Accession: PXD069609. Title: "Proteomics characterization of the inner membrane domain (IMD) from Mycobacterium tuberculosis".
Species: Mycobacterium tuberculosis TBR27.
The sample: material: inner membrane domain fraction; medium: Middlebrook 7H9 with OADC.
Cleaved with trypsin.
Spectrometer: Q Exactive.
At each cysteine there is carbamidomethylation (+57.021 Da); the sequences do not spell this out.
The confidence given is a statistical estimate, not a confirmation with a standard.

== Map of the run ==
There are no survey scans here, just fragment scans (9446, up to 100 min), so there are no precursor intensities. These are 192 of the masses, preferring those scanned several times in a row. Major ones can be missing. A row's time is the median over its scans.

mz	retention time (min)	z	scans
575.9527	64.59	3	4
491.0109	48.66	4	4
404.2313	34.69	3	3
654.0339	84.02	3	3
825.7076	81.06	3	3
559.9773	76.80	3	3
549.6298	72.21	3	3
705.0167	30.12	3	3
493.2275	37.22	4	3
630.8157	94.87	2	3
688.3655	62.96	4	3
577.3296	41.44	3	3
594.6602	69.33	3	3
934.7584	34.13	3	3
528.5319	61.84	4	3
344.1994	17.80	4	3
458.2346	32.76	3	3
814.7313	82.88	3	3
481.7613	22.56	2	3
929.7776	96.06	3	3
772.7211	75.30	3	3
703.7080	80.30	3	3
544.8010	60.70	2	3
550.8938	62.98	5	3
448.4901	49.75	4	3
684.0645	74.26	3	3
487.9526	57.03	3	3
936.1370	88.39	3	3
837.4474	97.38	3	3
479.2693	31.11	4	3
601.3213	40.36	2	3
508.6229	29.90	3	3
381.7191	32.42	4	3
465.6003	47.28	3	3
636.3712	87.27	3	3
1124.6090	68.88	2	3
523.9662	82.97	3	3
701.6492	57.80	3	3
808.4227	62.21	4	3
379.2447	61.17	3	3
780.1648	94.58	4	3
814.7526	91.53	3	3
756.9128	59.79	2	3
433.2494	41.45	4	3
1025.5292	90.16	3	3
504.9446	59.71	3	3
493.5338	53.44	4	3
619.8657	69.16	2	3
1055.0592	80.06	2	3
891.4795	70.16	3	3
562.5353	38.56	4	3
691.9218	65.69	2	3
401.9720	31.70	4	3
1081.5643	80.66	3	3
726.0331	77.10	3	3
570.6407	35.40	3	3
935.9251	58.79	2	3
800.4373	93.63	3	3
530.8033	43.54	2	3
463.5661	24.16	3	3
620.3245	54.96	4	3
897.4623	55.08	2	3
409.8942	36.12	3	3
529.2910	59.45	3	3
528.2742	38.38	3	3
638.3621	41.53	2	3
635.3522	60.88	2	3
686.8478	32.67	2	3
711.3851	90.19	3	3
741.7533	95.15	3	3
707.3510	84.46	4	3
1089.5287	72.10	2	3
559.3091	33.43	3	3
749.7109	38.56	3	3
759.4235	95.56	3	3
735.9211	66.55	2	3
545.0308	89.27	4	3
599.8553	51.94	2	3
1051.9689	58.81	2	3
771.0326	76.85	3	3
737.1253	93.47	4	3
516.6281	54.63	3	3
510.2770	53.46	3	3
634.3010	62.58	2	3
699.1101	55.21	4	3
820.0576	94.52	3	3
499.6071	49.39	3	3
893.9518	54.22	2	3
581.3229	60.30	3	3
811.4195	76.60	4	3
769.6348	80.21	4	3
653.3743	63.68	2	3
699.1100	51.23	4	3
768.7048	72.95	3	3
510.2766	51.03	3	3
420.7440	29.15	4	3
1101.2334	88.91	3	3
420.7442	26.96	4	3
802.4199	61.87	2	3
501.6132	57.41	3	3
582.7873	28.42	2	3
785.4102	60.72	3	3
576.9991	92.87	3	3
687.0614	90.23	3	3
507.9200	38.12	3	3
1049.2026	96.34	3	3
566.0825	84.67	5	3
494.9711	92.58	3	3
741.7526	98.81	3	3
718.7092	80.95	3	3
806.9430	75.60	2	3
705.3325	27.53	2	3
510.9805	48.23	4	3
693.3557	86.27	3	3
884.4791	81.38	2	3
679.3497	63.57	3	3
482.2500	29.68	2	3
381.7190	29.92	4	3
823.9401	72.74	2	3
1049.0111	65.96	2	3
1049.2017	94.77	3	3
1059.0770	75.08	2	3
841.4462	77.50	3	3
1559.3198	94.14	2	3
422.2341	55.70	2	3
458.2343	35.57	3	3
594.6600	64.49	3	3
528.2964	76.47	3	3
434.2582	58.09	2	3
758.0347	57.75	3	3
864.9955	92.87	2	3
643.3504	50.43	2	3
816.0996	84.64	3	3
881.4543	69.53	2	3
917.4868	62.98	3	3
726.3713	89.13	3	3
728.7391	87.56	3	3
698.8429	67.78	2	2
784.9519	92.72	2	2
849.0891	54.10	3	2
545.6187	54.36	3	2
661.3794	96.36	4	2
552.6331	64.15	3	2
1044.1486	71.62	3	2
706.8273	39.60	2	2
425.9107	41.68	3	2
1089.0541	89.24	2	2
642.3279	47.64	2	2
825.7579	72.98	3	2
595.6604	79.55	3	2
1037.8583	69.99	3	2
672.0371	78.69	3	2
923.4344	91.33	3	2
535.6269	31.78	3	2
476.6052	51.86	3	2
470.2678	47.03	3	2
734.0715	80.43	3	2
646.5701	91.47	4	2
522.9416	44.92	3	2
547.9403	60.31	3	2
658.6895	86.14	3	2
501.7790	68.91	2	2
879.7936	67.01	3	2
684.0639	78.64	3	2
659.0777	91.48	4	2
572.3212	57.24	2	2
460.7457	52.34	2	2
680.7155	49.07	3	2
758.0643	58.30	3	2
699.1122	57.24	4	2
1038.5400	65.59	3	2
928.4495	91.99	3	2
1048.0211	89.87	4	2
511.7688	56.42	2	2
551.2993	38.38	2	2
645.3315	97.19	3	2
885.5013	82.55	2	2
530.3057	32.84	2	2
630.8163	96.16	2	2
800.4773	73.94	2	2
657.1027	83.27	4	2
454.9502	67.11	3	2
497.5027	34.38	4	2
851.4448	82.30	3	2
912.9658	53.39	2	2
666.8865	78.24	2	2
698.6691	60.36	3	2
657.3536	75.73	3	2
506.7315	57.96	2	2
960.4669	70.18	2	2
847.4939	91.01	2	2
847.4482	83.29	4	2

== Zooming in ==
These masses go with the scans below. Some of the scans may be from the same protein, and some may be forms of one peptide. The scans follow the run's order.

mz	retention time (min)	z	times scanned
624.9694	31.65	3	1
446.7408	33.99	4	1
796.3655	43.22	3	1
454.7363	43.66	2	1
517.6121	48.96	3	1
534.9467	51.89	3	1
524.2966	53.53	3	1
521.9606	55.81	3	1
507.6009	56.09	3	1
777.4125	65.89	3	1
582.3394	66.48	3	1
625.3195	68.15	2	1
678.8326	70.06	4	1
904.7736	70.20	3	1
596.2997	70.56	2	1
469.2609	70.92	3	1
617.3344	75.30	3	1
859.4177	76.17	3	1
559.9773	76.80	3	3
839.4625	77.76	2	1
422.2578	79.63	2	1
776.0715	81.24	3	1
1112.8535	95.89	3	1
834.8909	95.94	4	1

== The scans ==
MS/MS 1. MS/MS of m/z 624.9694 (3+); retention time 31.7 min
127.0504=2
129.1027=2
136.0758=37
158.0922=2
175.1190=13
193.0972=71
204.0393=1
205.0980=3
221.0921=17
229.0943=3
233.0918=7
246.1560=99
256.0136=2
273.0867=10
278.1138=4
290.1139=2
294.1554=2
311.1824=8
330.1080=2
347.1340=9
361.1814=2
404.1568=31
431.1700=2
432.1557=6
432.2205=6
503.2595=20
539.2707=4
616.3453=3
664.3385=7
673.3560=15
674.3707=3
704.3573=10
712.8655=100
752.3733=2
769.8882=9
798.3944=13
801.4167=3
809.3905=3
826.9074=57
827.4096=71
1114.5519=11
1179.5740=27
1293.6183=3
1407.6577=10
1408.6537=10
Peak assignments:
175.1190	y1 +R
246.1560	y2 +A
361.1814	y3 +D
432.2205	y4 +A
503.2595	y5 +A
616.3453	y6 +L
673.3560	y7 +G
801.4167	y8 +Q
1114.5519	y11 +PSE
664.3385	y13²⁺ +GR
712.8655	y14²⁺ +P
769.8882	y15²⁺ +N
798.3944	y16²⁺ +G
826.9074	y17²⁺ +G
221.0921	b2 +GY
278.1138	b3 +G
158.0922	y1-NH3
704.3573	y14-NH3²⁺
431.1700	b5-H2O
432.1557	b5-NH3
193.0972	a2
229.0943	int(GGN)
311.1824	int(PGR)
136.0758	immonium Y
674.3707	y7+i
827.4096	y17²⁺+i
Match: GYGGNPGRPSEQGLAADAR
Estimated probability: 99%

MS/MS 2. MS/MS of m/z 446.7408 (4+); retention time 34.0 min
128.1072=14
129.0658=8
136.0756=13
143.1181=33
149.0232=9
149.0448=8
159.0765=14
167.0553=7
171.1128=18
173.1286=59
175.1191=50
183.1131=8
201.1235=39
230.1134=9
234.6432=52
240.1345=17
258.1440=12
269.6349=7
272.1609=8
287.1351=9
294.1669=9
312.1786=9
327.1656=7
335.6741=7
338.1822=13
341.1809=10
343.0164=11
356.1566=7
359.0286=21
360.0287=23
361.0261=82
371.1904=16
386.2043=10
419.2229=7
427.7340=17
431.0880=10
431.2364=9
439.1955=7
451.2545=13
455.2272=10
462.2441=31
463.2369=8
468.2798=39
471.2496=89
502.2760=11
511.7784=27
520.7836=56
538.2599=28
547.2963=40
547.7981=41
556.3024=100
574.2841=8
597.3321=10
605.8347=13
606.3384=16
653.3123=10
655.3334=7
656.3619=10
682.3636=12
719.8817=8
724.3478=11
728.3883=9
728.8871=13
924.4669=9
Peak assignments:
175.1191	y1 +R
468.2798	y3 +HR
234.6432	y3²⁺
335.6741	y5²⁺ +SD
371.1904	y6²⁺ +A
427.7340	y7²⁺ +L
471.2496	y8²⁺ +S
520.7836	y9²⁺ +V
556.3024	y10²⁺ +A
605.8347	y11²⁺ +V
656.3619	y12²⁺ +T
728.3883	y14²⁺ +GS
201.1235	b2 +VT
258.1440	b3 +G
386.2043	b5 +AG
574.2841	b7 +ST
451.2545	y3-NH3
653.3123	y5-NH3
724.3478	y6-NH3
419.2229	y7-NH3²⁺
924.4669	y8-NH3
462.2441	y8-H2O²⁺
511.7784	y9-H2O²⁺
547.2963	y10-H2O²⁺
183.1131	b2-H2O
240.1345	b3-H2O
455.2272	b6-H2O
173.1286	a2
129.0658	int(GA)
143.1181	int(VA-CO)
159.0765	int(TG)
171.1128	int(VA)
230.1134	int(TGA)
272.1609	int(TVA)
287.1351	int(TGAG)
294.1669	int(HR)
547.7981	y10-H2O²⁺+i
606.3384	y11²⁺+i
728.8871	y14²⁺+i
Match: VTGAGSTVAVSLASDHRR
Estimated probability: 99%

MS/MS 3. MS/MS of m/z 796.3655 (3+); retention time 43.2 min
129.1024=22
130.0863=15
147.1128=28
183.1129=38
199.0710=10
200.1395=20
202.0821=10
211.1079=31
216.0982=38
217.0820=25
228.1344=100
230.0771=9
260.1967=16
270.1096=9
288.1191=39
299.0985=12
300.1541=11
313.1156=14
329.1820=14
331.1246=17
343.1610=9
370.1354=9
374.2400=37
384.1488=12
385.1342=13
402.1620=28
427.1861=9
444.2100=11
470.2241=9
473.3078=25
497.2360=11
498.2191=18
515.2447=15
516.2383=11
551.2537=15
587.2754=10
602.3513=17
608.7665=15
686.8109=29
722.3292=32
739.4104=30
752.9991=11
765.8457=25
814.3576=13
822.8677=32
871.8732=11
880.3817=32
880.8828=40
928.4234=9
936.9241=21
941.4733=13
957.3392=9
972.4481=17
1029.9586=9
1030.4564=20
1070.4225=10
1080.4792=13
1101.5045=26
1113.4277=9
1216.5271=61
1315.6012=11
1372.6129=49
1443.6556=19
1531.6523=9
Peak assignments:
147.1128	y1 +K
260.1967	y2 +I
374.2400	y3 +N
473.3078	y4 +V
602.3513	y5 +E
739.4104	y6 +H
941.4733	y8 +SD
1101.5045	y9 +C
551.2537	y9²⁺
1216.5271	y10 +D
608.7665	y10²⁺
1315.6012	y11 +V
1372.6129	y12 +G
686.8109	y12²⁺
1443.6556	y13 +A
722.3292	y13²⁺
765.8457	y14²⁺ +S
822.8677	y15²⁺ +N
880.3817	y16²⁺ +D
936.9241	y17²⁺ +L
972.4481	y18²⁺ +A
1029.9586	y19²⁺ +D
1080.4792	y20²⁺ +T
228.1344	b2 +IN
329.1820	b3 +T
444.2100	b4 +D
515.2447	b5 +A
129.1024	y1-H2O
130.0863	y1-NH3
814.3576	y15-NH3²⁺
871.8732	y16-NH3²⁺
211.1079	b2-NH3
427.1861	b4-NH3
497.2360	b5-H2O
498.2191	b5-NH3
200.1395	a2
199.0710	int(TD-H2O)
202.0821	int(NS)
216.0982	int(NT)
217.0820	int(TD)
230.0771	int(DN)
270.1096	int(TDA-H2O)
288.1191	int(TDA)
300.1541	int(DAL)
313.1156	int(NTD-H2O)
331.1246	int(NTD)
343.1610	int(LDN)
402.1620	int(NTDA)
880.8828	y16²⁺+i
1030.4564	y19²⁺+i
Match: INTDALDNSAGVDCSDHEVNIK
Estimated probability: 99%

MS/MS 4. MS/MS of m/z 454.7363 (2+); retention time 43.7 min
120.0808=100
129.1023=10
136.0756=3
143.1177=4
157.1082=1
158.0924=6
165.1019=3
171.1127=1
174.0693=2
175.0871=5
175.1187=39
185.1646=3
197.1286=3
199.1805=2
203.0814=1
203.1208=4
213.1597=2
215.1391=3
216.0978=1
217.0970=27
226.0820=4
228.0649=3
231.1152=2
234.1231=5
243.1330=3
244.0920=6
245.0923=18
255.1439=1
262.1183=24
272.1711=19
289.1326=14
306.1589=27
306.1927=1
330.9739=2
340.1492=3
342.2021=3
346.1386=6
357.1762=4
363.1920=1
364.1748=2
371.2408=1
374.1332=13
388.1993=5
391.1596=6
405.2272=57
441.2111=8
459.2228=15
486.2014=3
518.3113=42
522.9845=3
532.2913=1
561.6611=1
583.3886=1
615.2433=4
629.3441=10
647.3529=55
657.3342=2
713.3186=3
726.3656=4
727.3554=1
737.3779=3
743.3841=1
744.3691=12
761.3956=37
Peak assignments:
175.1187	y1 +R
306.1589	y2 +M
405.2272	y3 +V
518.3113	y4 +L
647.3529	y5 +E
761.3956	y6 +N
262.1183	b2 +FN
391.1596	b3 +E
157.1082	y1-H2O
158.0924	y1-NH3
289.1326	y2-NH3
388.1993	y3-NH3
629.3441	y5-H2O
743.3841	y6-H2O
744.3691	y6-NH3
245.0923	b2-NH3
374.1332	b3-NH3
234.1231	a2
185.1646	int(LV-CO)
203.1208	int(VM-CO)
213.1597	int(LV)
215.1391	int(EL-CO)
216.0978	int(NE-CO)
226.0820	int(NE-H2O)
231.1152	int(VM)
243.1330	int(EL)
244.0920	int(NE)
342.2021	int(ELV)
357.1762	int(NEL)
120.0808	immonium F
Match: FNELVMR
Estimated probability: 99%

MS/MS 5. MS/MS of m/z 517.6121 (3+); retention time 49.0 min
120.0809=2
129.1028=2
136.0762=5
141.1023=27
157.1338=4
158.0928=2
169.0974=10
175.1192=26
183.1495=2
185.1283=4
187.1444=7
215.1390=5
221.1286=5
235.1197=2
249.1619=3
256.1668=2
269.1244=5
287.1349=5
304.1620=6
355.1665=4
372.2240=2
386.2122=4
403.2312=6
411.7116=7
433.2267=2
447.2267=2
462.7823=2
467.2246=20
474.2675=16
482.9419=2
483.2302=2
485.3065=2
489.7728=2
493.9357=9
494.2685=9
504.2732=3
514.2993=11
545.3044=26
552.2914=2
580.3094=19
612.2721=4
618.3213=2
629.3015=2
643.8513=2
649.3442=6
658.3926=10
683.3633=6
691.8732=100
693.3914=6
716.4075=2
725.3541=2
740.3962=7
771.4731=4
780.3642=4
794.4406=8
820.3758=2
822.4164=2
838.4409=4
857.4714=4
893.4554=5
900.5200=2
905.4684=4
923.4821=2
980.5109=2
Peak assignments:
175.1192	y1 +R
304.1620	y2 +E
403.2312	y3 +V
474.2675	y4 +A
545.3044	y5 +A
658.3926	y6 +L
771.4731	y7 +L
900.5200	y8 +E
691.8732	y12²⁺
740.3962	y13²⁺ +P
493.9357	y13³⁺
169.0974	b2 +AP
780.3642	b7
893.4554	b8 +L
447.2267	b8²⁺
158.0928	y1-NH3
287.1349	y2-NH3
683.3633	y12-NH3²⁺
141.1023	a2
157.1338	int(LA-CO)
185.1283	int(LA)
256.1668	int(LAA)
483.2302	int(PNRD)
612.2721	int(PNRDE)
725.3541	int(PNRDEL)
494.2685	y13³⁺+i
Match: APPNRDELLAAVER
Estimated probability: 99%

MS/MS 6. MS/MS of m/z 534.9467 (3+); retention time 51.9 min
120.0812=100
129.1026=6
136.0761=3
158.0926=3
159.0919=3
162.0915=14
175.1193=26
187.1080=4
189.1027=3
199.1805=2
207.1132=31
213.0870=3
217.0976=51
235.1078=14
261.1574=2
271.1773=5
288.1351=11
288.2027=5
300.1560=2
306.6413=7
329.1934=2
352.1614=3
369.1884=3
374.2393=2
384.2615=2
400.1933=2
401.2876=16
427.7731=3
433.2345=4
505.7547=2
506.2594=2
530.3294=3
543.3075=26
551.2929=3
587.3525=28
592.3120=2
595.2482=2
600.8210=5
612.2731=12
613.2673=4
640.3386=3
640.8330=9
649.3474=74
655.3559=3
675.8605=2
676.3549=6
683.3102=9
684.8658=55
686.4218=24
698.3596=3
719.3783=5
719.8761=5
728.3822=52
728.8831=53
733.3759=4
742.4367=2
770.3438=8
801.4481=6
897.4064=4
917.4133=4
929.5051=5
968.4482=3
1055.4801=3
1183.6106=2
Peak assignments:
175.1193	y1 +R
288.2027	y2 +L
401.2876	y3 +L
530.3294	y4 +E
587.3525	y5 +G
686.4218	y6 +V
801.4481	y7 +D
929.5051	y8 +Q
543.3075	y9²⁺ +R
600.8210	y10²⁺ +D
649.3474	y11²⁺ +P
433.2345	y11³⁺
684.8658	y12²⁺ +A
728.3822	y13²⁺ +S
235.1078	b2 +FS
917.4133	b8
158.0926	y1-NH3
271.1773	y2-NH3
384.2615	y3-NH3
1183.6106	y10-NH3
592.3120	y10-NH3²⁺
640.3386	y11-H2O²⁺
640.8330	y11-NH3²⁺
675.8605	y12-H2O²⁺
676.3549	y12-NH3²⁺
719.3783	y13-H2O²⁺
217.0976	b2-H2O
288.1351	b3-H2O
207.1132	a2
213.0870	int(PD)
300.1560	int(GEL)
369.1884	int(PDR)
400.1933	int(DRQ)
612.2731	int(PDRQD)
120.0812	immonium F
613.2673	int(PDRQD)+i
719.8761	y13-H2O²⁺+i
728.8831	y13²⁺+i
Match: FSAPDRQDVGELLR
Estimated probability: 99%

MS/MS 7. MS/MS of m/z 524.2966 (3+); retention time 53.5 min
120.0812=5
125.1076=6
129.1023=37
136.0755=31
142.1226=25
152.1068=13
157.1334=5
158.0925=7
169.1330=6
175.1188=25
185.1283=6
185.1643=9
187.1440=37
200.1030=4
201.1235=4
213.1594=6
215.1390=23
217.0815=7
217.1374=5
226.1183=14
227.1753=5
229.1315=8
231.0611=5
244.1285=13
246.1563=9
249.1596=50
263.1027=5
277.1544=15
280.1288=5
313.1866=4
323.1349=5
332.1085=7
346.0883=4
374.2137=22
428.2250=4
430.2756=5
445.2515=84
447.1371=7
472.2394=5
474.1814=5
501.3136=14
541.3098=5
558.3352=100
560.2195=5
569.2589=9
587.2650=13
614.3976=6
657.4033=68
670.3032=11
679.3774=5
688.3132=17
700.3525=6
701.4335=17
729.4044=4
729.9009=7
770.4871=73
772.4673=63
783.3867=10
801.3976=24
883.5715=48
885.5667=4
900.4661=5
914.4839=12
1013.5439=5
Peak assignments:
175.1188	y1 +R
246.1563	y2 +A
374.2137	y3 +Q
445.2515	y4 +A
558.3352	y5 +L
657.4033	y6 +V
770.4871	y7 +L
883.5715	y8 +L
729.4044	y13²⁺
215.1390	b2 +LT
560.2195	b5 +DDD
688.3132	b6 +K
801.3976	b7 +L
914.4839	b8 +L
1013.5439	b9 +V
158.0925	y1-NH3
229.1315	y2-NH3
428.2250	y4-NH3
541.3098	y5-NH3
670.3032	b6-H2O
783.3867	b7-H2O
187.1440	a2
157.1334	int(LA-CO)
185.1283	int(LA)
185.1643	int(LV-CO)
200.1030	int(AQ)
213.1594	int(LV)
217.0815	int(TD)
227.1753	int(LL)
231.0611	int(DD)
244.1285	int(DK)
313.1866	int(LAQ)
332.1085	int(TDD)
346.0883	int(DDD)
447.1371	int(TDDD)
472.2394	int(DDKL)
474.1814	int(DDDK)
729.9009	y13²⁺+i
Match: LTDDDKLLVLAQAR
Estimated probability: 99%

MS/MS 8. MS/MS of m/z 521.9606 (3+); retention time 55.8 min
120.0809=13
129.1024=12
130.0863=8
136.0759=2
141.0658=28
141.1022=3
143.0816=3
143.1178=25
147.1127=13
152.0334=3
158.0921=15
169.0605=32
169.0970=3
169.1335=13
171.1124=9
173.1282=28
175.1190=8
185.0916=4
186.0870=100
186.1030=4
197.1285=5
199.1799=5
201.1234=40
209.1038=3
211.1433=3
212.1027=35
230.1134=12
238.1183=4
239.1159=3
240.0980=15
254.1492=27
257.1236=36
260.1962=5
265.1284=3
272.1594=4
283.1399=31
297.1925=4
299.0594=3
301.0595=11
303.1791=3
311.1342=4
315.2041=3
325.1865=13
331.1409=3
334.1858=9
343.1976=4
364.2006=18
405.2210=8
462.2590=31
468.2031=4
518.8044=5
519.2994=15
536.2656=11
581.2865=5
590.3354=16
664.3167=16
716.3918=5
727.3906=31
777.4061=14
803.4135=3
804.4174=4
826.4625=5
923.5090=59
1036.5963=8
Peak assignments:
147.1127	y1 +K
260.1962	y2 +I
519.2994	y4 +MQ
590.3354	y5 +A
727.3906	y6 +H
364.2006	y6²⁺
826.4625	y7 +V
923.5090	y8 +P
462.2590	y8²⁺
1036.5963	y9 +L
518.8044	y9²⁺
186.0870	b2 +AN
257.1236	b3 +A
129.1024	y1-H2O
130.0863	y1-NH3
405.2210	y7-NH3²⁺
169.0605	b2-NH3
239.1159	b3-H2O
240.0980	b3-NH3
311.1342	b4-NH3
158.0921	a2
143.0816	int(AA)
169.1335	int(PV-CO)
173.1282	int(SL-CO)
197.1285	int(PV)
201.1234	int(SL)
209.1038	int(HA)
211.1433	int(LP)
212.1027	int(AAS-H2O)
230.1134	int(AAS)
254.1492	int(ASL-H2O)
272.1594	int(ASL)
331.1409	int(AMQ)
334.1858	int(PVH)
343.1976	int(AASL)
468.2031	int(HAMQ)
536.2656	int(PVHAM)
664.3167	int(PVHAMQ)
Match: ANAASLLPVHAMQIK
Estimated probability: 99%

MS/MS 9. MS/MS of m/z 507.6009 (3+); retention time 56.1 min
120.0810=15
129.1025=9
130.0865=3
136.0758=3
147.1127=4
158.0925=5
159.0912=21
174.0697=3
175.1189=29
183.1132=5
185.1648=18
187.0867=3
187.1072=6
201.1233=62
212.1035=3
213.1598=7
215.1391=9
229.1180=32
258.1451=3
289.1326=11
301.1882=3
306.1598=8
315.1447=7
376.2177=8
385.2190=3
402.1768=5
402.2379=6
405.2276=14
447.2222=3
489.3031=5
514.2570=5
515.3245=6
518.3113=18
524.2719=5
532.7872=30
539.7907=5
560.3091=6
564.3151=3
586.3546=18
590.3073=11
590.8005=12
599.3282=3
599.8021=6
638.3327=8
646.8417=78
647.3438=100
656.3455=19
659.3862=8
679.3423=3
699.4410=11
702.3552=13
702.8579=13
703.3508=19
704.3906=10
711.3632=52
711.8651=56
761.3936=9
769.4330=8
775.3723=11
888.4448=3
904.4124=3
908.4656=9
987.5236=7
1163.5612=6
Compared with scan 4, this peptide measures about 612.32 Da heavier. Shared peaks include scan 4's y1, y2, y3, y4 and y6.
Peak assignments:
175.1189	y1 +R
306.1598	y2 +M
405.2276	y3 +V
518.3113	y4 +L
761.3936	y6 +NE
908.4656	y7 +F
532.7872	y8²⁺ +R
646.8417	y10²⁺ +ID
711.3632	y11²⁺ +E
229.1180	b2 +VE
158.0925	y1-NH3
289.1326	y2-NH3
524.2719	y8-NH3²⁺
638.3327	y10-NH3²⁺
702.3552	y11-H2O²⁺
599.8021	b10-NH3²⁺
201.1233	a2
185.1648	int(LV-CO)
213.1598	int(LV)
385.2190	int(IDR)
514.2570	int(EIDR)
120.0810	immonium F
647.3438	y10²⁺+i
702.8579	y11-H2O²⁺+i
703.3508	y11-H2O²⁺+2i
711.8651	y11²⁺+i
Match: VEIDRFNELVMR
Estimated probability: 99%

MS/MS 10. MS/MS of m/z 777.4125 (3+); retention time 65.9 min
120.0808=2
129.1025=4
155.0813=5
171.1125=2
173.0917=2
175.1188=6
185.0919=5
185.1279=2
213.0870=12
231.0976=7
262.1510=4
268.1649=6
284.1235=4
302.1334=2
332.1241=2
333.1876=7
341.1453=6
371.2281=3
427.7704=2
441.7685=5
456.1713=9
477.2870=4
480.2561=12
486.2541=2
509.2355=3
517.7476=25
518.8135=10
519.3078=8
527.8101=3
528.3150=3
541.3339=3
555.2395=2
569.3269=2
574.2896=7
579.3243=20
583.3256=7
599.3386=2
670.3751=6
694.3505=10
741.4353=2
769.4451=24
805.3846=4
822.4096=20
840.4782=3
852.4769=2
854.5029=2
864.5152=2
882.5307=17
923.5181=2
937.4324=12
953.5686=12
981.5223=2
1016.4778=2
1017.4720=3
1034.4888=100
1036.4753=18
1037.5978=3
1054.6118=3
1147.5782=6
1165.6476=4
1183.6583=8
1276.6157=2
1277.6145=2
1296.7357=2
Peak assignments:
175.1188	y1 +R
262.1510	y2 +S
333.1876	y3 +A
480.2561	y4 +F
579.3243	y5 +V
694.3505	y6 +D
822.4096	y7 +Q
937.4324	y8 +D
1034.4888	y9 +P
517.7476	y9²⁺
1147.5782	y10 +L
574.2896	y10²⁺
1276.6157	y11 +E
171.1125	b2 +LG
541.3339	b5 +LKE
670.3751	b6 +E
769.4451	b7 +V
882.5307	b8 +L
441.7685	b8²⁺
953.5686	b9 +A
477.2870	b9²⁺
1054.6118	b10 +T
527.8101	b10²⁺
1183.6583	b11 +E
1296.7357	b12 +L
805.3846	y7-NH3
1016.4778	y9-H2O
1017.4720	y9-NH3
509.2355	y9-NH3²⁺
864.5152	b8-H2O
1165.6476	b11-H2O
583.3256	b11-H2O²⁺
155.0813	int(AT-H2O)
173.0917	int(AT)
185.0919	int(PD-CO)
185.1279	int(LA)
213.0870	int(PD)
231.0976	int(TE)
284.1235	int(ATE-H2O)
302.1334	int(ATE)
341.1453	int(PDQ)
371.2281	int(LKE)
456.1713	int(PDQD)
486.2541	int(KEEV)
555.2395	int(PDQDV)
120.0808	immonium F
528.3150	b10²⁺+i
1277.6145	y11+i
Match: LGLKEEVLATELPDQDVFASR
Estimated probability: 99%

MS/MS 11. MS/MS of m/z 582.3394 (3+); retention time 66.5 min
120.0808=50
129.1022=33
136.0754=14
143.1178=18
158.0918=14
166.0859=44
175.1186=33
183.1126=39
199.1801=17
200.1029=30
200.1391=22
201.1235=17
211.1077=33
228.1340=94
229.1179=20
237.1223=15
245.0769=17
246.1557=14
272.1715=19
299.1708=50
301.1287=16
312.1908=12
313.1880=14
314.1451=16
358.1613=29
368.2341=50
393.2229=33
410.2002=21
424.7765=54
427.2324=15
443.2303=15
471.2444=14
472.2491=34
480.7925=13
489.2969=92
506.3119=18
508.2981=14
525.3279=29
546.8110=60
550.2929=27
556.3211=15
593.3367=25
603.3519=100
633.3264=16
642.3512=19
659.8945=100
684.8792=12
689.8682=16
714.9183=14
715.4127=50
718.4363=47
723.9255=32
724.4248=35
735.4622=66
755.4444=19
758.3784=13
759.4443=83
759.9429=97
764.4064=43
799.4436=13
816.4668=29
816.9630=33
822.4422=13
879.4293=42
Peak assignments:
175.1186	y1 +R
272.1715	y2 +P
525.3279	y4 +PR
735.4622	y6 +PL
368.2341	y6²⁺
424.7765	y7²⁺ +L
489.2969	y8²⁺ +E
546.8110	y9²⁺ +D
603.3519	y10²⁺ +I
659.8945	y11²⁺ +L
723.9255	y12²⁺ +Q
759.4443	y13²⁺ +A
816.4668	y14²⁺ +N
228.1340	b2 +LN
299.1708	b3 +A
427.2324	b4 +Q
158.0918	y1-NH3
508.2981	y4-NH3
718.4363	y6-NH3
714.9183	y12-H2O²⁺
715.4127	y12-NH3²⁺
211.1077	b2-NH3
410.2002	b4-NH3
200.1391	a2
200.1029	int(AQ)
201.1235	int(ID-CO)
229.1179	int(ID)
245.0769	int(DE)
313.1880	int(AQL)
314.1451	int(NAQ)
358.1613	int(IDE)
471.2444	int(LIDE)
724.4248	y12²⁺+i
759.9429	y13²⁺+i
816.9630	y14²⁺+i
Match: LNAQLIDELPLPRPR
Estimated probability: 99%

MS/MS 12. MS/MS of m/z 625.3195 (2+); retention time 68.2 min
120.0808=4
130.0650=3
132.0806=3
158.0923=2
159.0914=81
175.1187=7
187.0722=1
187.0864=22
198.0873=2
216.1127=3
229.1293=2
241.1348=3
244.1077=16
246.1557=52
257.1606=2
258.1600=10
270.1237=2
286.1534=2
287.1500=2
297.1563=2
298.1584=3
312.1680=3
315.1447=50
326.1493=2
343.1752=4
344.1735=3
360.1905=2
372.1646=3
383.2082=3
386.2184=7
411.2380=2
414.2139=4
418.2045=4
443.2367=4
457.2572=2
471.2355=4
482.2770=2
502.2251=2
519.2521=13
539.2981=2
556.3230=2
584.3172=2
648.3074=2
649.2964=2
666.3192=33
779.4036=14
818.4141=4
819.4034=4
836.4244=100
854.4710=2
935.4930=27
Peak assignments:
175.1187	y1 +R
246.1557	y2 +A
418.2045	y4 +GD
519.2521	y5 +T
666.3192	y6 +F
779.4036	y7 +L
836.4244	y8 +G
935.4930	y9 +V
315.1447	b3 +AGW
414.2139	b4 +V
471.2355	b5 +G
584.3172	b6 +L
158.0923	y1-NH3
229.1293	y2-NH3
343.1752	y3-H2O
502.2251	y5-NH3
648.3074	y6-H2O
649.2964	y6-NH3
818.4141	y8-H2O
819.4034	y8-NH3
287.1500	a3
386.2184	a4
443.2367	a5
556.3230	a6
187.0722	int(DA)
216.1127	int(GW-CO)
244.1077	int(GW)
258.1600	int(WV-CO)
286.1534	int(WV)
120.0808	immonium F
159.0914	immonium W
Match: AGWVGLFTGDAR
Estimated probability: 99%

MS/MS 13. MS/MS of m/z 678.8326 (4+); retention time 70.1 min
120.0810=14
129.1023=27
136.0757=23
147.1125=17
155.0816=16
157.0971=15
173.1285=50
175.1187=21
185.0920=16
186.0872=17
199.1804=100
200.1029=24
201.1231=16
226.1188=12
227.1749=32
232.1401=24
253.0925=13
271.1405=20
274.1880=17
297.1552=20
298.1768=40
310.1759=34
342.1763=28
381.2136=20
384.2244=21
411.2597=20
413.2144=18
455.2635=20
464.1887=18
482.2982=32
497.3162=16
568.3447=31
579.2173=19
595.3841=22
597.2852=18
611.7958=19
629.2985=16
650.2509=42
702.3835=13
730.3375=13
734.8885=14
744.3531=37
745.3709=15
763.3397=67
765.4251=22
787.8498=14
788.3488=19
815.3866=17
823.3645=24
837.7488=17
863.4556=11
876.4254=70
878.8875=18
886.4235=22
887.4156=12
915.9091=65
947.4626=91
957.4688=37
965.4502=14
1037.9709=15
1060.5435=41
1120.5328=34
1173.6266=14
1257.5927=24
Peak assignments:
147.1125	y1 +K
310.1759	y2 +Y
381.2136	y3 +A
597.2852	y5 +SE
744.3531	y6 +F
815.3866	y7 +A
886.4235	y8 +A
957.4688	y9 +A
1120.5328	y10 +Y
1257.5927	y11 +H
629.2985	y11²⁺
730.3375	y13²⁺ +AM
787.8498	y14²⁺ +D
823.3645	y15²⁺ +A
915.9091	y17²⁺ +GQ
965.4502	y18²⁺ +V
227.1749	b2 +LI
568.3447	b7
129.1023	y1-H2O
878.8875	y16-NH3²⁺
765.4251	b10-H2O
199.1804	a2
157.0971	int(VG)
186.0872	int(GQ)
200.1029	int(QA)
271.1405	int(GAAA)
120.0810	immonium F
136.0757	immonium Y
788.3488	y14²⁺+i
887.4156	y8+i
Match: LIGAAAAAGSVGQADAMHYAAAFSEAYK
Estimated probability: 99%
Probably co-isolated: SPLLALIADCER [z=2] - y1 175.1187, b2 185.0920, b3 298.1768, b4 411.2597, y3 464.1887, b5 482.2982, y4 579.2173, b6 595.3841, y5 650.2509, y6 763.3397, y7 876.4254, y8 947.4626, y9 1060.5435, y10 1173.6266

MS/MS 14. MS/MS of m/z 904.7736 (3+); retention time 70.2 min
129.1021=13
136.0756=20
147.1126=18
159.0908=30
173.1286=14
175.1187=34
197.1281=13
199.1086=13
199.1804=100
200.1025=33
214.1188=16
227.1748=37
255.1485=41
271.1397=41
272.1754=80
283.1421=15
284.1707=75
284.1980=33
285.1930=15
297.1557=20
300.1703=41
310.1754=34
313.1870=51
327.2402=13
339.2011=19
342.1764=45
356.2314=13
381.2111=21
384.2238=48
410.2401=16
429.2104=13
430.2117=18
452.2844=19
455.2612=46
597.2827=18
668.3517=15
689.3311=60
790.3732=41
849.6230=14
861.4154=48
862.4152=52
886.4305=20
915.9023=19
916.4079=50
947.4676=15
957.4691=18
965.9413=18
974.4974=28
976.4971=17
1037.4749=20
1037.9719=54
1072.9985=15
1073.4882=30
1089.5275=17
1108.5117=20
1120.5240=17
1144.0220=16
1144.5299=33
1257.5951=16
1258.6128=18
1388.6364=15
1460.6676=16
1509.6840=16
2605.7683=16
Same neutral mass as scan 13, in a different charge state and at about the same time. The peaks in common include that scan's y2, y3, y5, y8, y9, y10, y11 and y17²⁺.
Peak assignments:
147.1126	y1 +K
310.1754	y2 +Y
381.2111	y3 +A
597.2827	y5 +SE
886.4305	y8 +AAF
957.4691	y9 +A
1120.5240	y10 +Y
1257.5951	y11 +H
1388.6364	y12 +M
915.9023	y17²⁺
1037.4749	y20²⁺ +GSV
1072.9985	y21²⁺ +A
1108.5117	y22²⁺ +A
1144.0220	y23²⁺ +A
227.1748	b2 +LI
284.1980	b3 +G
129.1021	y1-H2O
976.4971	b22-NH3²⁺
199.1804	a2
200.1025	int(GAA)
214.1188	int(AAA)
271.1397	int(GAAA)
313.1870	int(IGAA)
136.0756	immonium Y
1073.4882	y21²⁺+i
1144.5299	y23²⁺+i
1258.6128	y11+i
Match: LIGAAAAAGSVGQADAMHYAAAFSEAYK
Estimated probability: 99%

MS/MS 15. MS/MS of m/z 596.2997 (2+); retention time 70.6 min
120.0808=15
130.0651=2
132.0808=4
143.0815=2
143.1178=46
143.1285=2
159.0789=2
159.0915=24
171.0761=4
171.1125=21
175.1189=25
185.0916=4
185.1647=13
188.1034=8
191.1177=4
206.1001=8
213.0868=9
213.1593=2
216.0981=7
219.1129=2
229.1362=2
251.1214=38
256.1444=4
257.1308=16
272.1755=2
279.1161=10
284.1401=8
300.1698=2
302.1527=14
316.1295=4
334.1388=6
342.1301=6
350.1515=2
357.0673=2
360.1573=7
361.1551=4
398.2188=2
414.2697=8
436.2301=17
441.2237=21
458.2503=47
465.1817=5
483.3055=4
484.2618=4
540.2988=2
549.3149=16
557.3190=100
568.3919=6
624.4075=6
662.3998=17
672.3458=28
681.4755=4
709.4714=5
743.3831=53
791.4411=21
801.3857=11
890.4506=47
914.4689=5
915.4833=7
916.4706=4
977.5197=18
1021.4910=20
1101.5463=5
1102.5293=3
Peak assignments:
175.1189	y1 +R
458.2503	y3 +PW
557.3190	y4 +V
672.3458	y5 +D
743.3831	y6 +A
890.4506	y7 +F
1021.4910	y8 +M
171.1125	b2 +GI
302.1527	b3 +M
441.2237	y3-NH3
284.1401	b3-H2O
143.1178	a2
191.1177	int(FA-CO)
219.1129	int(FA)
251.1214	int(MF-CO)
279.1161	int(MF)
334.1388	int(FAD)
350.1515	int(MFA)
465.1817	int(MFAD)
120.0808	immonium F
159.0915	immonium W
Match: GIMFADVPWR
Estimated probability: 99%

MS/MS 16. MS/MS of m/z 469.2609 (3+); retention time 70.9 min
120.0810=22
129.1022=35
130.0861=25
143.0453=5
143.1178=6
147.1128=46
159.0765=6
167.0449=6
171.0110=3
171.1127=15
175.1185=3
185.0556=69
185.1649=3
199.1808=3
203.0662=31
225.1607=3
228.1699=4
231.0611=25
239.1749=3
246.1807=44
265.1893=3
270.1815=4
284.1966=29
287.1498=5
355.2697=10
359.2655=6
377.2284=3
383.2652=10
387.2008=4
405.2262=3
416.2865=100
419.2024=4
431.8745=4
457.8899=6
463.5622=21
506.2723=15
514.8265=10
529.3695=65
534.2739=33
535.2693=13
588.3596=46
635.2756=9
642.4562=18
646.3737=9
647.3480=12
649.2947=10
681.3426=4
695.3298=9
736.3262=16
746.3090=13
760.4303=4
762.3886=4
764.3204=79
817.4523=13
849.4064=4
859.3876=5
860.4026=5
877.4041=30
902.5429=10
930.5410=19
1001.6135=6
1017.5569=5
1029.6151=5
Peak assignments:
147.1128	y1 +K
246.1807	y2 +V
359.2655	y3 +L
416.2865	y4 +G
529.3695	y5 +L
265.1893	y5²⁺
642.4562	y6 +I
514.8265	y9²⁺ +RTE
588.3596	y10²⁺ +F
231.0611	b2 +DD
635.2756	b5 +FRT
764.3204	b6 +E
877.4041	b7 +I
129.1022	y1-H2O
130.0861	y1-NH3
228.1699	y2-H2O
746.3090	b6-H2O
859.3876	b7-H2O
203.0662	a2
736.3262	a6
849.4064	a7
143.1178	int(LG-CO)
171.1127	int(LG)
270.1815	int(GLV)
284.1966	int(ILG)
383.2652	int(LGLV)
387.2008	int(RTE)
405.2262	int(FRT)
419.2024	int(DFR)
534.2739	int(FRTE)
120.0810	immonium F
535.2693	int(FRTE)+i
860.4026	b7-H2O+i
Match: DDFRTEILGLVK
Estimated probability: 99%

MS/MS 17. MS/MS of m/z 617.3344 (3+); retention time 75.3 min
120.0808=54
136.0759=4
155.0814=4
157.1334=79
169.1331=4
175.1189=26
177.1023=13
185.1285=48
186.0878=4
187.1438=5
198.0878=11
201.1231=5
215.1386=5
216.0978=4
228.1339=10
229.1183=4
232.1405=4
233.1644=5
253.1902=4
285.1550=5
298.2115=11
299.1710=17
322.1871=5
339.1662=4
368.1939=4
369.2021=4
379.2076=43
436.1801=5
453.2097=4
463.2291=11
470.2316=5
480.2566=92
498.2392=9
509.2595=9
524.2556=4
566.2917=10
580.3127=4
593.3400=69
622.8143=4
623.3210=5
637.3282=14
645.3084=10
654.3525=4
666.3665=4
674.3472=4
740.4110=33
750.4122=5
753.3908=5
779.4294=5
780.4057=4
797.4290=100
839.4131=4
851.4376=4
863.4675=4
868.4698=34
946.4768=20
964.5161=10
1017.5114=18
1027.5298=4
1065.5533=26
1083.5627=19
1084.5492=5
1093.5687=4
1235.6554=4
Peak assignments:
175.1189	y1 +R
322.1871	y2 +F
379.2076	y3 +G
480.2566	y4 +T
593.3400	y5 +L
740.4110	y6 +F
797.4290	y7 +G
868.4698	y8 +A
1083.5627	y11 +GGT
185.1285	b2 +AL
298.2115	b3 +L
654.3525	b7
463.2291	y4-NH3
779.4294	y7-H2O
780.4057	y7-NH3
851.4376	y8-NH3
1065.5533	y11-H2O
1235.6554	y13-H2O
580.3127	b6-NH3
637.3282	b7-NH3
750.4122	b8-NH3
863.4675	b10-H2O
964.5161	b11-H2O
1093.5687	b13-NH3
157.1334	a2
186.0878	int(QG)
187.1438	int(LT-CO)
198.0878	int(GGT-H2O)
215.1386	int(LT)
216.0978	int(GGT)
228.1339	int(GLG)
285.1550	int(LGN)
299.1710	int(QGL)
120.0808	immonium F
1084.5492	y11+i
Match: ALLGNQGLGGTAGFLTGFR
Estimated probability: 99%

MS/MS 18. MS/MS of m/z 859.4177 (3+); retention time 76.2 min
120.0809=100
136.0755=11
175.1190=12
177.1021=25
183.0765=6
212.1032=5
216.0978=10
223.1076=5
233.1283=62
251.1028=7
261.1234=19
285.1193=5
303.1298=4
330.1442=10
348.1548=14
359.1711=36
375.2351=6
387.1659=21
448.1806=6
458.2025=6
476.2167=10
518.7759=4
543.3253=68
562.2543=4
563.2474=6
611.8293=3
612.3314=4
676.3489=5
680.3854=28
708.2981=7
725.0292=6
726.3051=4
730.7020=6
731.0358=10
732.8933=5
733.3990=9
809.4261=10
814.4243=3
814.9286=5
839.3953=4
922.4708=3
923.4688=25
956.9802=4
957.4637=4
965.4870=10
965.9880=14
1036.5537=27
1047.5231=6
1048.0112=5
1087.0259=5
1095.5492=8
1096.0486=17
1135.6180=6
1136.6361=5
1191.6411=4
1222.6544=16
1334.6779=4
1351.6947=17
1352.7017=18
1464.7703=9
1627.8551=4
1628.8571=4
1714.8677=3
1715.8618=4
Peak assignments:
175.1190	y1 +R
375.2351	y3 +TV
543.3253	y5 +PA
680.3854	y6 +H
809.4261	y7 +E
923.4688	y8 +N
1036.5537	y9 +L
518.7759	y9²⁺
1135.6180	y10 +V
1222.6544	y11 +S
611.8293	y11²⁺
1351.6947	y12 +E
676.3489	y12²⁺
1464.7703	y13 +I
732.8933	y13²⁺
1627.8551	y14 +Y
814.4243	y14²⁺
1714.8677	y15 +S
965.4870	y17²⁺ +SQ
1095.5492	y19²⁺ +PY
183.0765	b2 +(-17.03)-QA
387.1659	b4 +GF
1334.6779	y12-NH3
956.9802	y17-NH3²⁺
1087.0259	y19-NH3²⁺
212.1032	a3
359.1711	a4
216.0978	int(SQ)
223.1076	int(YS-CO)
233.1283	int(PY-CO)
251.1028	int(YS)
261.1234	int(PY)
285.1193	int(SQS-H2O)
303.1298	int(SQS)
330.1442	int(PYS-H2O)
348.1548	int(PYS)
476.2167	int(PYSQ)
563.2474	int(PYSQS)
726.3051	int(PYSQSY)
120.0809	immonium F
136.0755	immonium Y
612.3314	y11²⁺+i
814.9286	y14²⁺+i
965.9880	y17²⁺+i
1096.0486	y19²⁺+i
1136.6361	y10+i
1352.7017	y12+i
1628.8571	y14+i
1715.8618	y15+i
Match: (-17.03)-QAGFPYSQSYIESVLNEHPATVR
Estimated probability: 99%

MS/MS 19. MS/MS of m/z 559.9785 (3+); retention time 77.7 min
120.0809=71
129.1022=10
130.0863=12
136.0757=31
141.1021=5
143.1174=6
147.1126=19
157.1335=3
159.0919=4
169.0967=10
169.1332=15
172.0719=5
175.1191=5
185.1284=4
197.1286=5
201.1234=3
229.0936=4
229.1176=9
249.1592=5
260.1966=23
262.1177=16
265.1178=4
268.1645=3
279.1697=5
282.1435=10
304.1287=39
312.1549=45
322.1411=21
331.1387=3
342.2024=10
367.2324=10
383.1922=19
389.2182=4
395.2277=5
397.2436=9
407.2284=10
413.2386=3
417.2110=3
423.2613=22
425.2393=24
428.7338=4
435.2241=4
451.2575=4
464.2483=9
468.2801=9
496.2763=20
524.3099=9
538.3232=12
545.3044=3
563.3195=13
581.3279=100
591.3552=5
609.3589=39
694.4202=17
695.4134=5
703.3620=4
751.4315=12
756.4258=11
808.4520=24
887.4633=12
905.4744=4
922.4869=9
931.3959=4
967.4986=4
Peak assignments:
147.1126	y1 +K
260.1966	y2 +I
423.2613	y3 +Y
524.3099	y4 +T
581.3279	y5 +G
694.4202	y6 +I
751.4315	y7 +G
808.4520	y8 +G
922.4869	y9 +N
169.0967	b2 +AP
268.1645	b3 +V
383.1922	b4 +D
496.2763	b5 +L
609.3589	b6 +L
756.4258	b7 +F
129.1022	y1-H2O
130.0863	y1-NH3
563.3195	y5-H2O
905.4744	y9-NH3
591.3552	b6-H2O
141.1021	a2
468.2801	a5
169.1332	int(PV-CO)
172.0719	int(NG)
197.1286	int(PV)
201.1234	int(DL-CO)
229.0936	int(NGG)
229.1176	int(DL)
262.1177	int(FN)
265.1178	int(TY)
304.1287	int(GTY-H2O)
312.1549	int(PVD)
322.1411	int(GTY)
342.2024	int(DLL)
425.2393	int(PVDL)
435.2241	int(IGTY)
538.3232	int(PVDLL)
120.0809	immonium F
136.0757	immonium Y
695.4134	y6+i
Match: APVDLLFNGGIGTYIK
Estimated probability: 99%

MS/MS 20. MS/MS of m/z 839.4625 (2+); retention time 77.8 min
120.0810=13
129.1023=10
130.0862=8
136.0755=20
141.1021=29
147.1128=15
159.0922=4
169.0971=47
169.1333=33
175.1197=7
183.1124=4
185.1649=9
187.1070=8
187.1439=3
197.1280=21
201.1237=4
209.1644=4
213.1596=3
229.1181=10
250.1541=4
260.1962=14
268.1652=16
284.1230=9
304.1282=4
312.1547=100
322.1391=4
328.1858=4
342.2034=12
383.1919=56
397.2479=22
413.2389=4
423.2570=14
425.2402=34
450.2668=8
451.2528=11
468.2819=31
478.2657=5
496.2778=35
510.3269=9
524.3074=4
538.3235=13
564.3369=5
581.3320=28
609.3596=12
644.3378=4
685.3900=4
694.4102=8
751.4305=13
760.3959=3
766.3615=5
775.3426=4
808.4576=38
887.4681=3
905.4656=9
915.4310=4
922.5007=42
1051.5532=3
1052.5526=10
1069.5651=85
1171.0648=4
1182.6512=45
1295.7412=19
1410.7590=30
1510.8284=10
Same neutral mass as scan 19, in a different charge state and at about the same time. The peaks in common include that scan's y2, y3, y4, y5, y6, y7, y8 and y9.
Peak assignments:
147.1128	y1 +K
260.1962	y2 +I
423.2570	y3 +Y
524.3074	y4 +T
581.3320	y5 +G
694.4102	y6 +I
751.4305	y7 +G
808.4576	y8 +G
922.5007	y9 +N
1069.5651	y10 +F
1182.6512	y11 +L
1295.7412	y12 +L
1410.7590	y13 +D
169.0971	b2 +AP
268.1652	b3 +V
383.1919	b4 +D
496.2778	b5 +L
609.3596	b6 +L
129.1023	y1-H2O
130.0862	y1-NH3
905.4656	y9-NH3
1051.5532	y10-H2O
250.1541	b3-H2O
478.2657	b5-H2O
141.1021	a2
468.2819	a5
169.1333	int(PV-CO)
197.1280	int(PV)
201.1237	int(DL-CO)
229.1181	int(DL)
304.1282	int(GTY-H2O)
312.1547	int(PVD)
322.1391	int(GTY)
328.1858	int(VDL)
342.2034	int(DLL)
425.2402	int(PVDL)
538.3235	int(PVDLL)
685.3900	int(PVDLLF)
120.0810	immonium F
136.0755	immonium Y
Match: APVDLLFNGGIGTYIK
Estimated probability: 99%

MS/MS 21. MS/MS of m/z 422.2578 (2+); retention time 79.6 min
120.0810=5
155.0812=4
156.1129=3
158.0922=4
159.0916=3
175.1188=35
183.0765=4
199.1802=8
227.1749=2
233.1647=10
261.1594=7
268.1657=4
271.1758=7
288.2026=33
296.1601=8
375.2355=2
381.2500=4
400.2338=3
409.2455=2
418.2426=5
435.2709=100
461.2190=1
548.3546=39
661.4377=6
Peak assignments:
175.1188	y1 +R
288.2026	y2 +L
435.2709	y3 +F
548.3546	y4 +L
661.4377	y5 +L
183.0765	b2 +(-17.03)-QA
296.1601	b3 +L
409.2455	b4 +L
158.0922	y1-NH3
271.1758	y2-NH3
418.2426	y3-NH3
155.0812	a2
268.1657	a3
381.2500	a4
199.1802	int(LL-CO)
227.1749	int(LL)
233.1647	int(LF-CO)
261.1594	int(LF)
120.0810	immonium F
Match: (-17.03)-QALLFLR
Estimated probability: 99%

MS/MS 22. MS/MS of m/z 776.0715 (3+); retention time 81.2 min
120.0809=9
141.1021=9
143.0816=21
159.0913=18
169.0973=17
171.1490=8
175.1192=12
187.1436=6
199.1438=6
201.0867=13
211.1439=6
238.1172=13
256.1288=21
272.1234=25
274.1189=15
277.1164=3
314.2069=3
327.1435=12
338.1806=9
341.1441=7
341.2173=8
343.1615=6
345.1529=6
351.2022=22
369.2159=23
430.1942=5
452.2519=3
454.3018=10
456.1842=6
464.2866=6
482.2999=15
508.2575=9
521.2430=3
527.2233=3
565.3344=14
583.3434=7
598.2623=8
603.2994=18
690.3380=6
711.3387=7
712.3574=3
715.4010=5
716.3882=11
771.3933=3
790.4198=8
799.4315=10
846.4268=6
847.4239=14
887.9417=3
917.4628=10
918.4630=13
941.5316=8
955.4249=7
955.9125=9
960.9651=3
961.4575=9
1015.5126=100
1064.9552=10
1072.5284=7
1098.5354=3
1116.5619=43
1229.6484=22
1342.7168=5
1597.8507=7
Peak assignments:
175.1192	y1 +R
338.1806	y2 +Y
603.2994	y5 +GAH
716.3882	y6 +L
847.4239	y7 +M
918.4630	y8 +A
1015.5126	y9 +P
508.2575	y9²⁺
1116.5619	y10 +T
1229.6484	y11 +L
1342.7168	y12 +L
1597.8507	y15 +PAS
799.4315	y15²⁺
143.0816	b2 +AA
272.1234	b3 +E
343.1615	b4 +A
430.1942	b5 +S
790.4198	y15-H2O²⁺
598.2623	b6-H2O
711.3387	b7-H2O
141.1021	int(PA-CO)
169.0973	int(PA)
201.0867	int(AE)
211.1439	int(LP)
238.1172	int(PAS-H2O)
256.1288	int(PAS)
274.1189	int(SW)
314.2069	int(SLL)
327.1435	int(ASW-H2O)
345.1529	int(ASW)
369.2159	int(LPAS)
482.2999	int(PASLL)
583.3434	int(PASLLT)
159.0913	immonium W
Match: AAEASWLPASLLTPAMLGAHYR
Estimated probability: 99%

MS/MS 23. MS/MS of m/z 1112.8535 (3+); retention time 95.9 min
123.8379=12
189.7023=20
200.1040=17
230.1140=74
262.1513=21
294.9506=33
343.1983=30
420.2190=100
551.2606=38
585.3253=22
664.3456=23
Peak assignments:
262.1513	y2 +SR
420.2190	y4 +GT
551.2606	y5 +M
664.3456	y6 +L
230.1140	b2 +TQ
343.1983	b3 +L
585.3253	b5 +LE
200.1040	int(AQ)
Match: TQLLESMTDEVAQLVLADNEDQNDLMGTSR
Estimated probability: 60%
Close rivals: none of these (40%)

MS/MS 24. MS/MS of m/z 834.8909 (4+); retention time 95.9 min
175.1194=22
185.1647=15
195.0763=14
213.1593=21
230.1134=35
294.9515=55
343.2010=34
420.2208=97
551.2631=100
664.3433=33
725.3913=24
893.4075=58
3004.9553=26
Peak assignments:
175.1194	y1 +R
420.2208	y4 +GTS
551.2631	y5 +M
664.3433	y6 +L
893.4075	y8 +ND
230.1134	b2 +TQ
343.2010	b3 +L
185.1647	int(LV-CO)
213.1593	int(LV)
Match: TQLLESMTDEVAQLVLADNEDQNDLMGTSR
Estimated probability: 60%
Close rivals: none of these (40%)

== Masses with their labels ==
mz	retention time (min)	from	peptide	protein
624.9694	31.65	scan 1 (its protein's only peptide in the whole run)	GYGGNPGRPSEQGLAADAR	Rv2307c (or a close relative) (rests on one peptide)
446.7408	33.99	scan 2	VTGAGSTVAVSLASDHRR	ksi
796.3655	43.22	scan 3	INTDALDNSAGVDCSDHEVNIK	gdh
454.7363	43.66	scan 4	FNELVMR	gdh
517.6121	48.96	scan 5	APPNRDELLAAVER	ksi
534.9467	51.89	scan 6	FSAPDRQDVGELLR	gdh
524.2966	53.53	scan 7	LTDDDKLLVLAQAR	gdh
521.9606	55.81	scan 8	ANAASLLPVHAMQIK	gdh
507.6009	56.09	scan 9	VEIDRFNELVMR	gdh
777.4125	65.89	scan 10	LGLKEEVLATELPDQDVFASR	gdh
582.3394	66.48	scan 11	LNAQLIDELPLPRPR	gdh
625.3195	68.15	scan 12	AGWVGLFTGDAR	ksi
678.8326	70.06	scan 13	LIGAAAAAGSVGQADAMHYAAAFSEAYK	gdh
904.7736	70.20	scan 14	LIGAAAAAGSVGQADAMHYAAAFSEAYK	gdh
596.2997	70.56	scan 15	GIMFADVPWR	ksi
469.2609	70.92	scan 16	DDFRTEILGLVK	gdh
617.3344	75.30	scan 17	ALLGNQGLGGTAGFLTGFR	ksi
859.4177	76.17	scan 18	(-17.03)-QAGFPYSQSYIESVLNEHPATVR	gdh
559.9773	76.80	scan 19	APVDLLFNGGIGTYIK	gdh
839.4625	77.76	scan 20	APVDLLFNGGIGTYIK	gdh
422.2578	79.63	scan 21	(-17.03)-QALLFLR	gdh
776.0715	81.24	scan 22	AAEASWLPASLLTPAMLGAHYR	gdh
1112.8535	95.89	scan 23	TQLLESMTDEVAQLVLADNEDQNDLMGTSR (uncertain)	gdh, if the peptide is right
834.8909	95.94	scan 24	TQLLESMTDEVAQLVLADNEDQNDLMGTSR (uncertain)	gdh, if the peptide is right

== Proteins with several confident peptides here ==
- Scans 2, 5, 12, 15 and 17: 5 peptides of Ketosteroid isomerase family protein (ksi, A0A045IUH9). These scans cover residues 2-15, 26-37, 148-166 and 226-253 of its 265 residues.
- Scans 3, 4, 6, 7, 8, 9, 10, 11, 13, 14, 16, 18, 19, 20, 21 and 22: 14 peptides of NAD-specific glutamate dehydrogenase (gdh, O53203). These scans cover residues 48-69, 214-227, 270-283, 388-394, 494-521, 641-652, 672-694, 773-787, 819-830, 1099-1114, 1166-1187, 1235-1249 and 1294-1314 of its 1624 residues. Scans 23 and 24 may belong here too.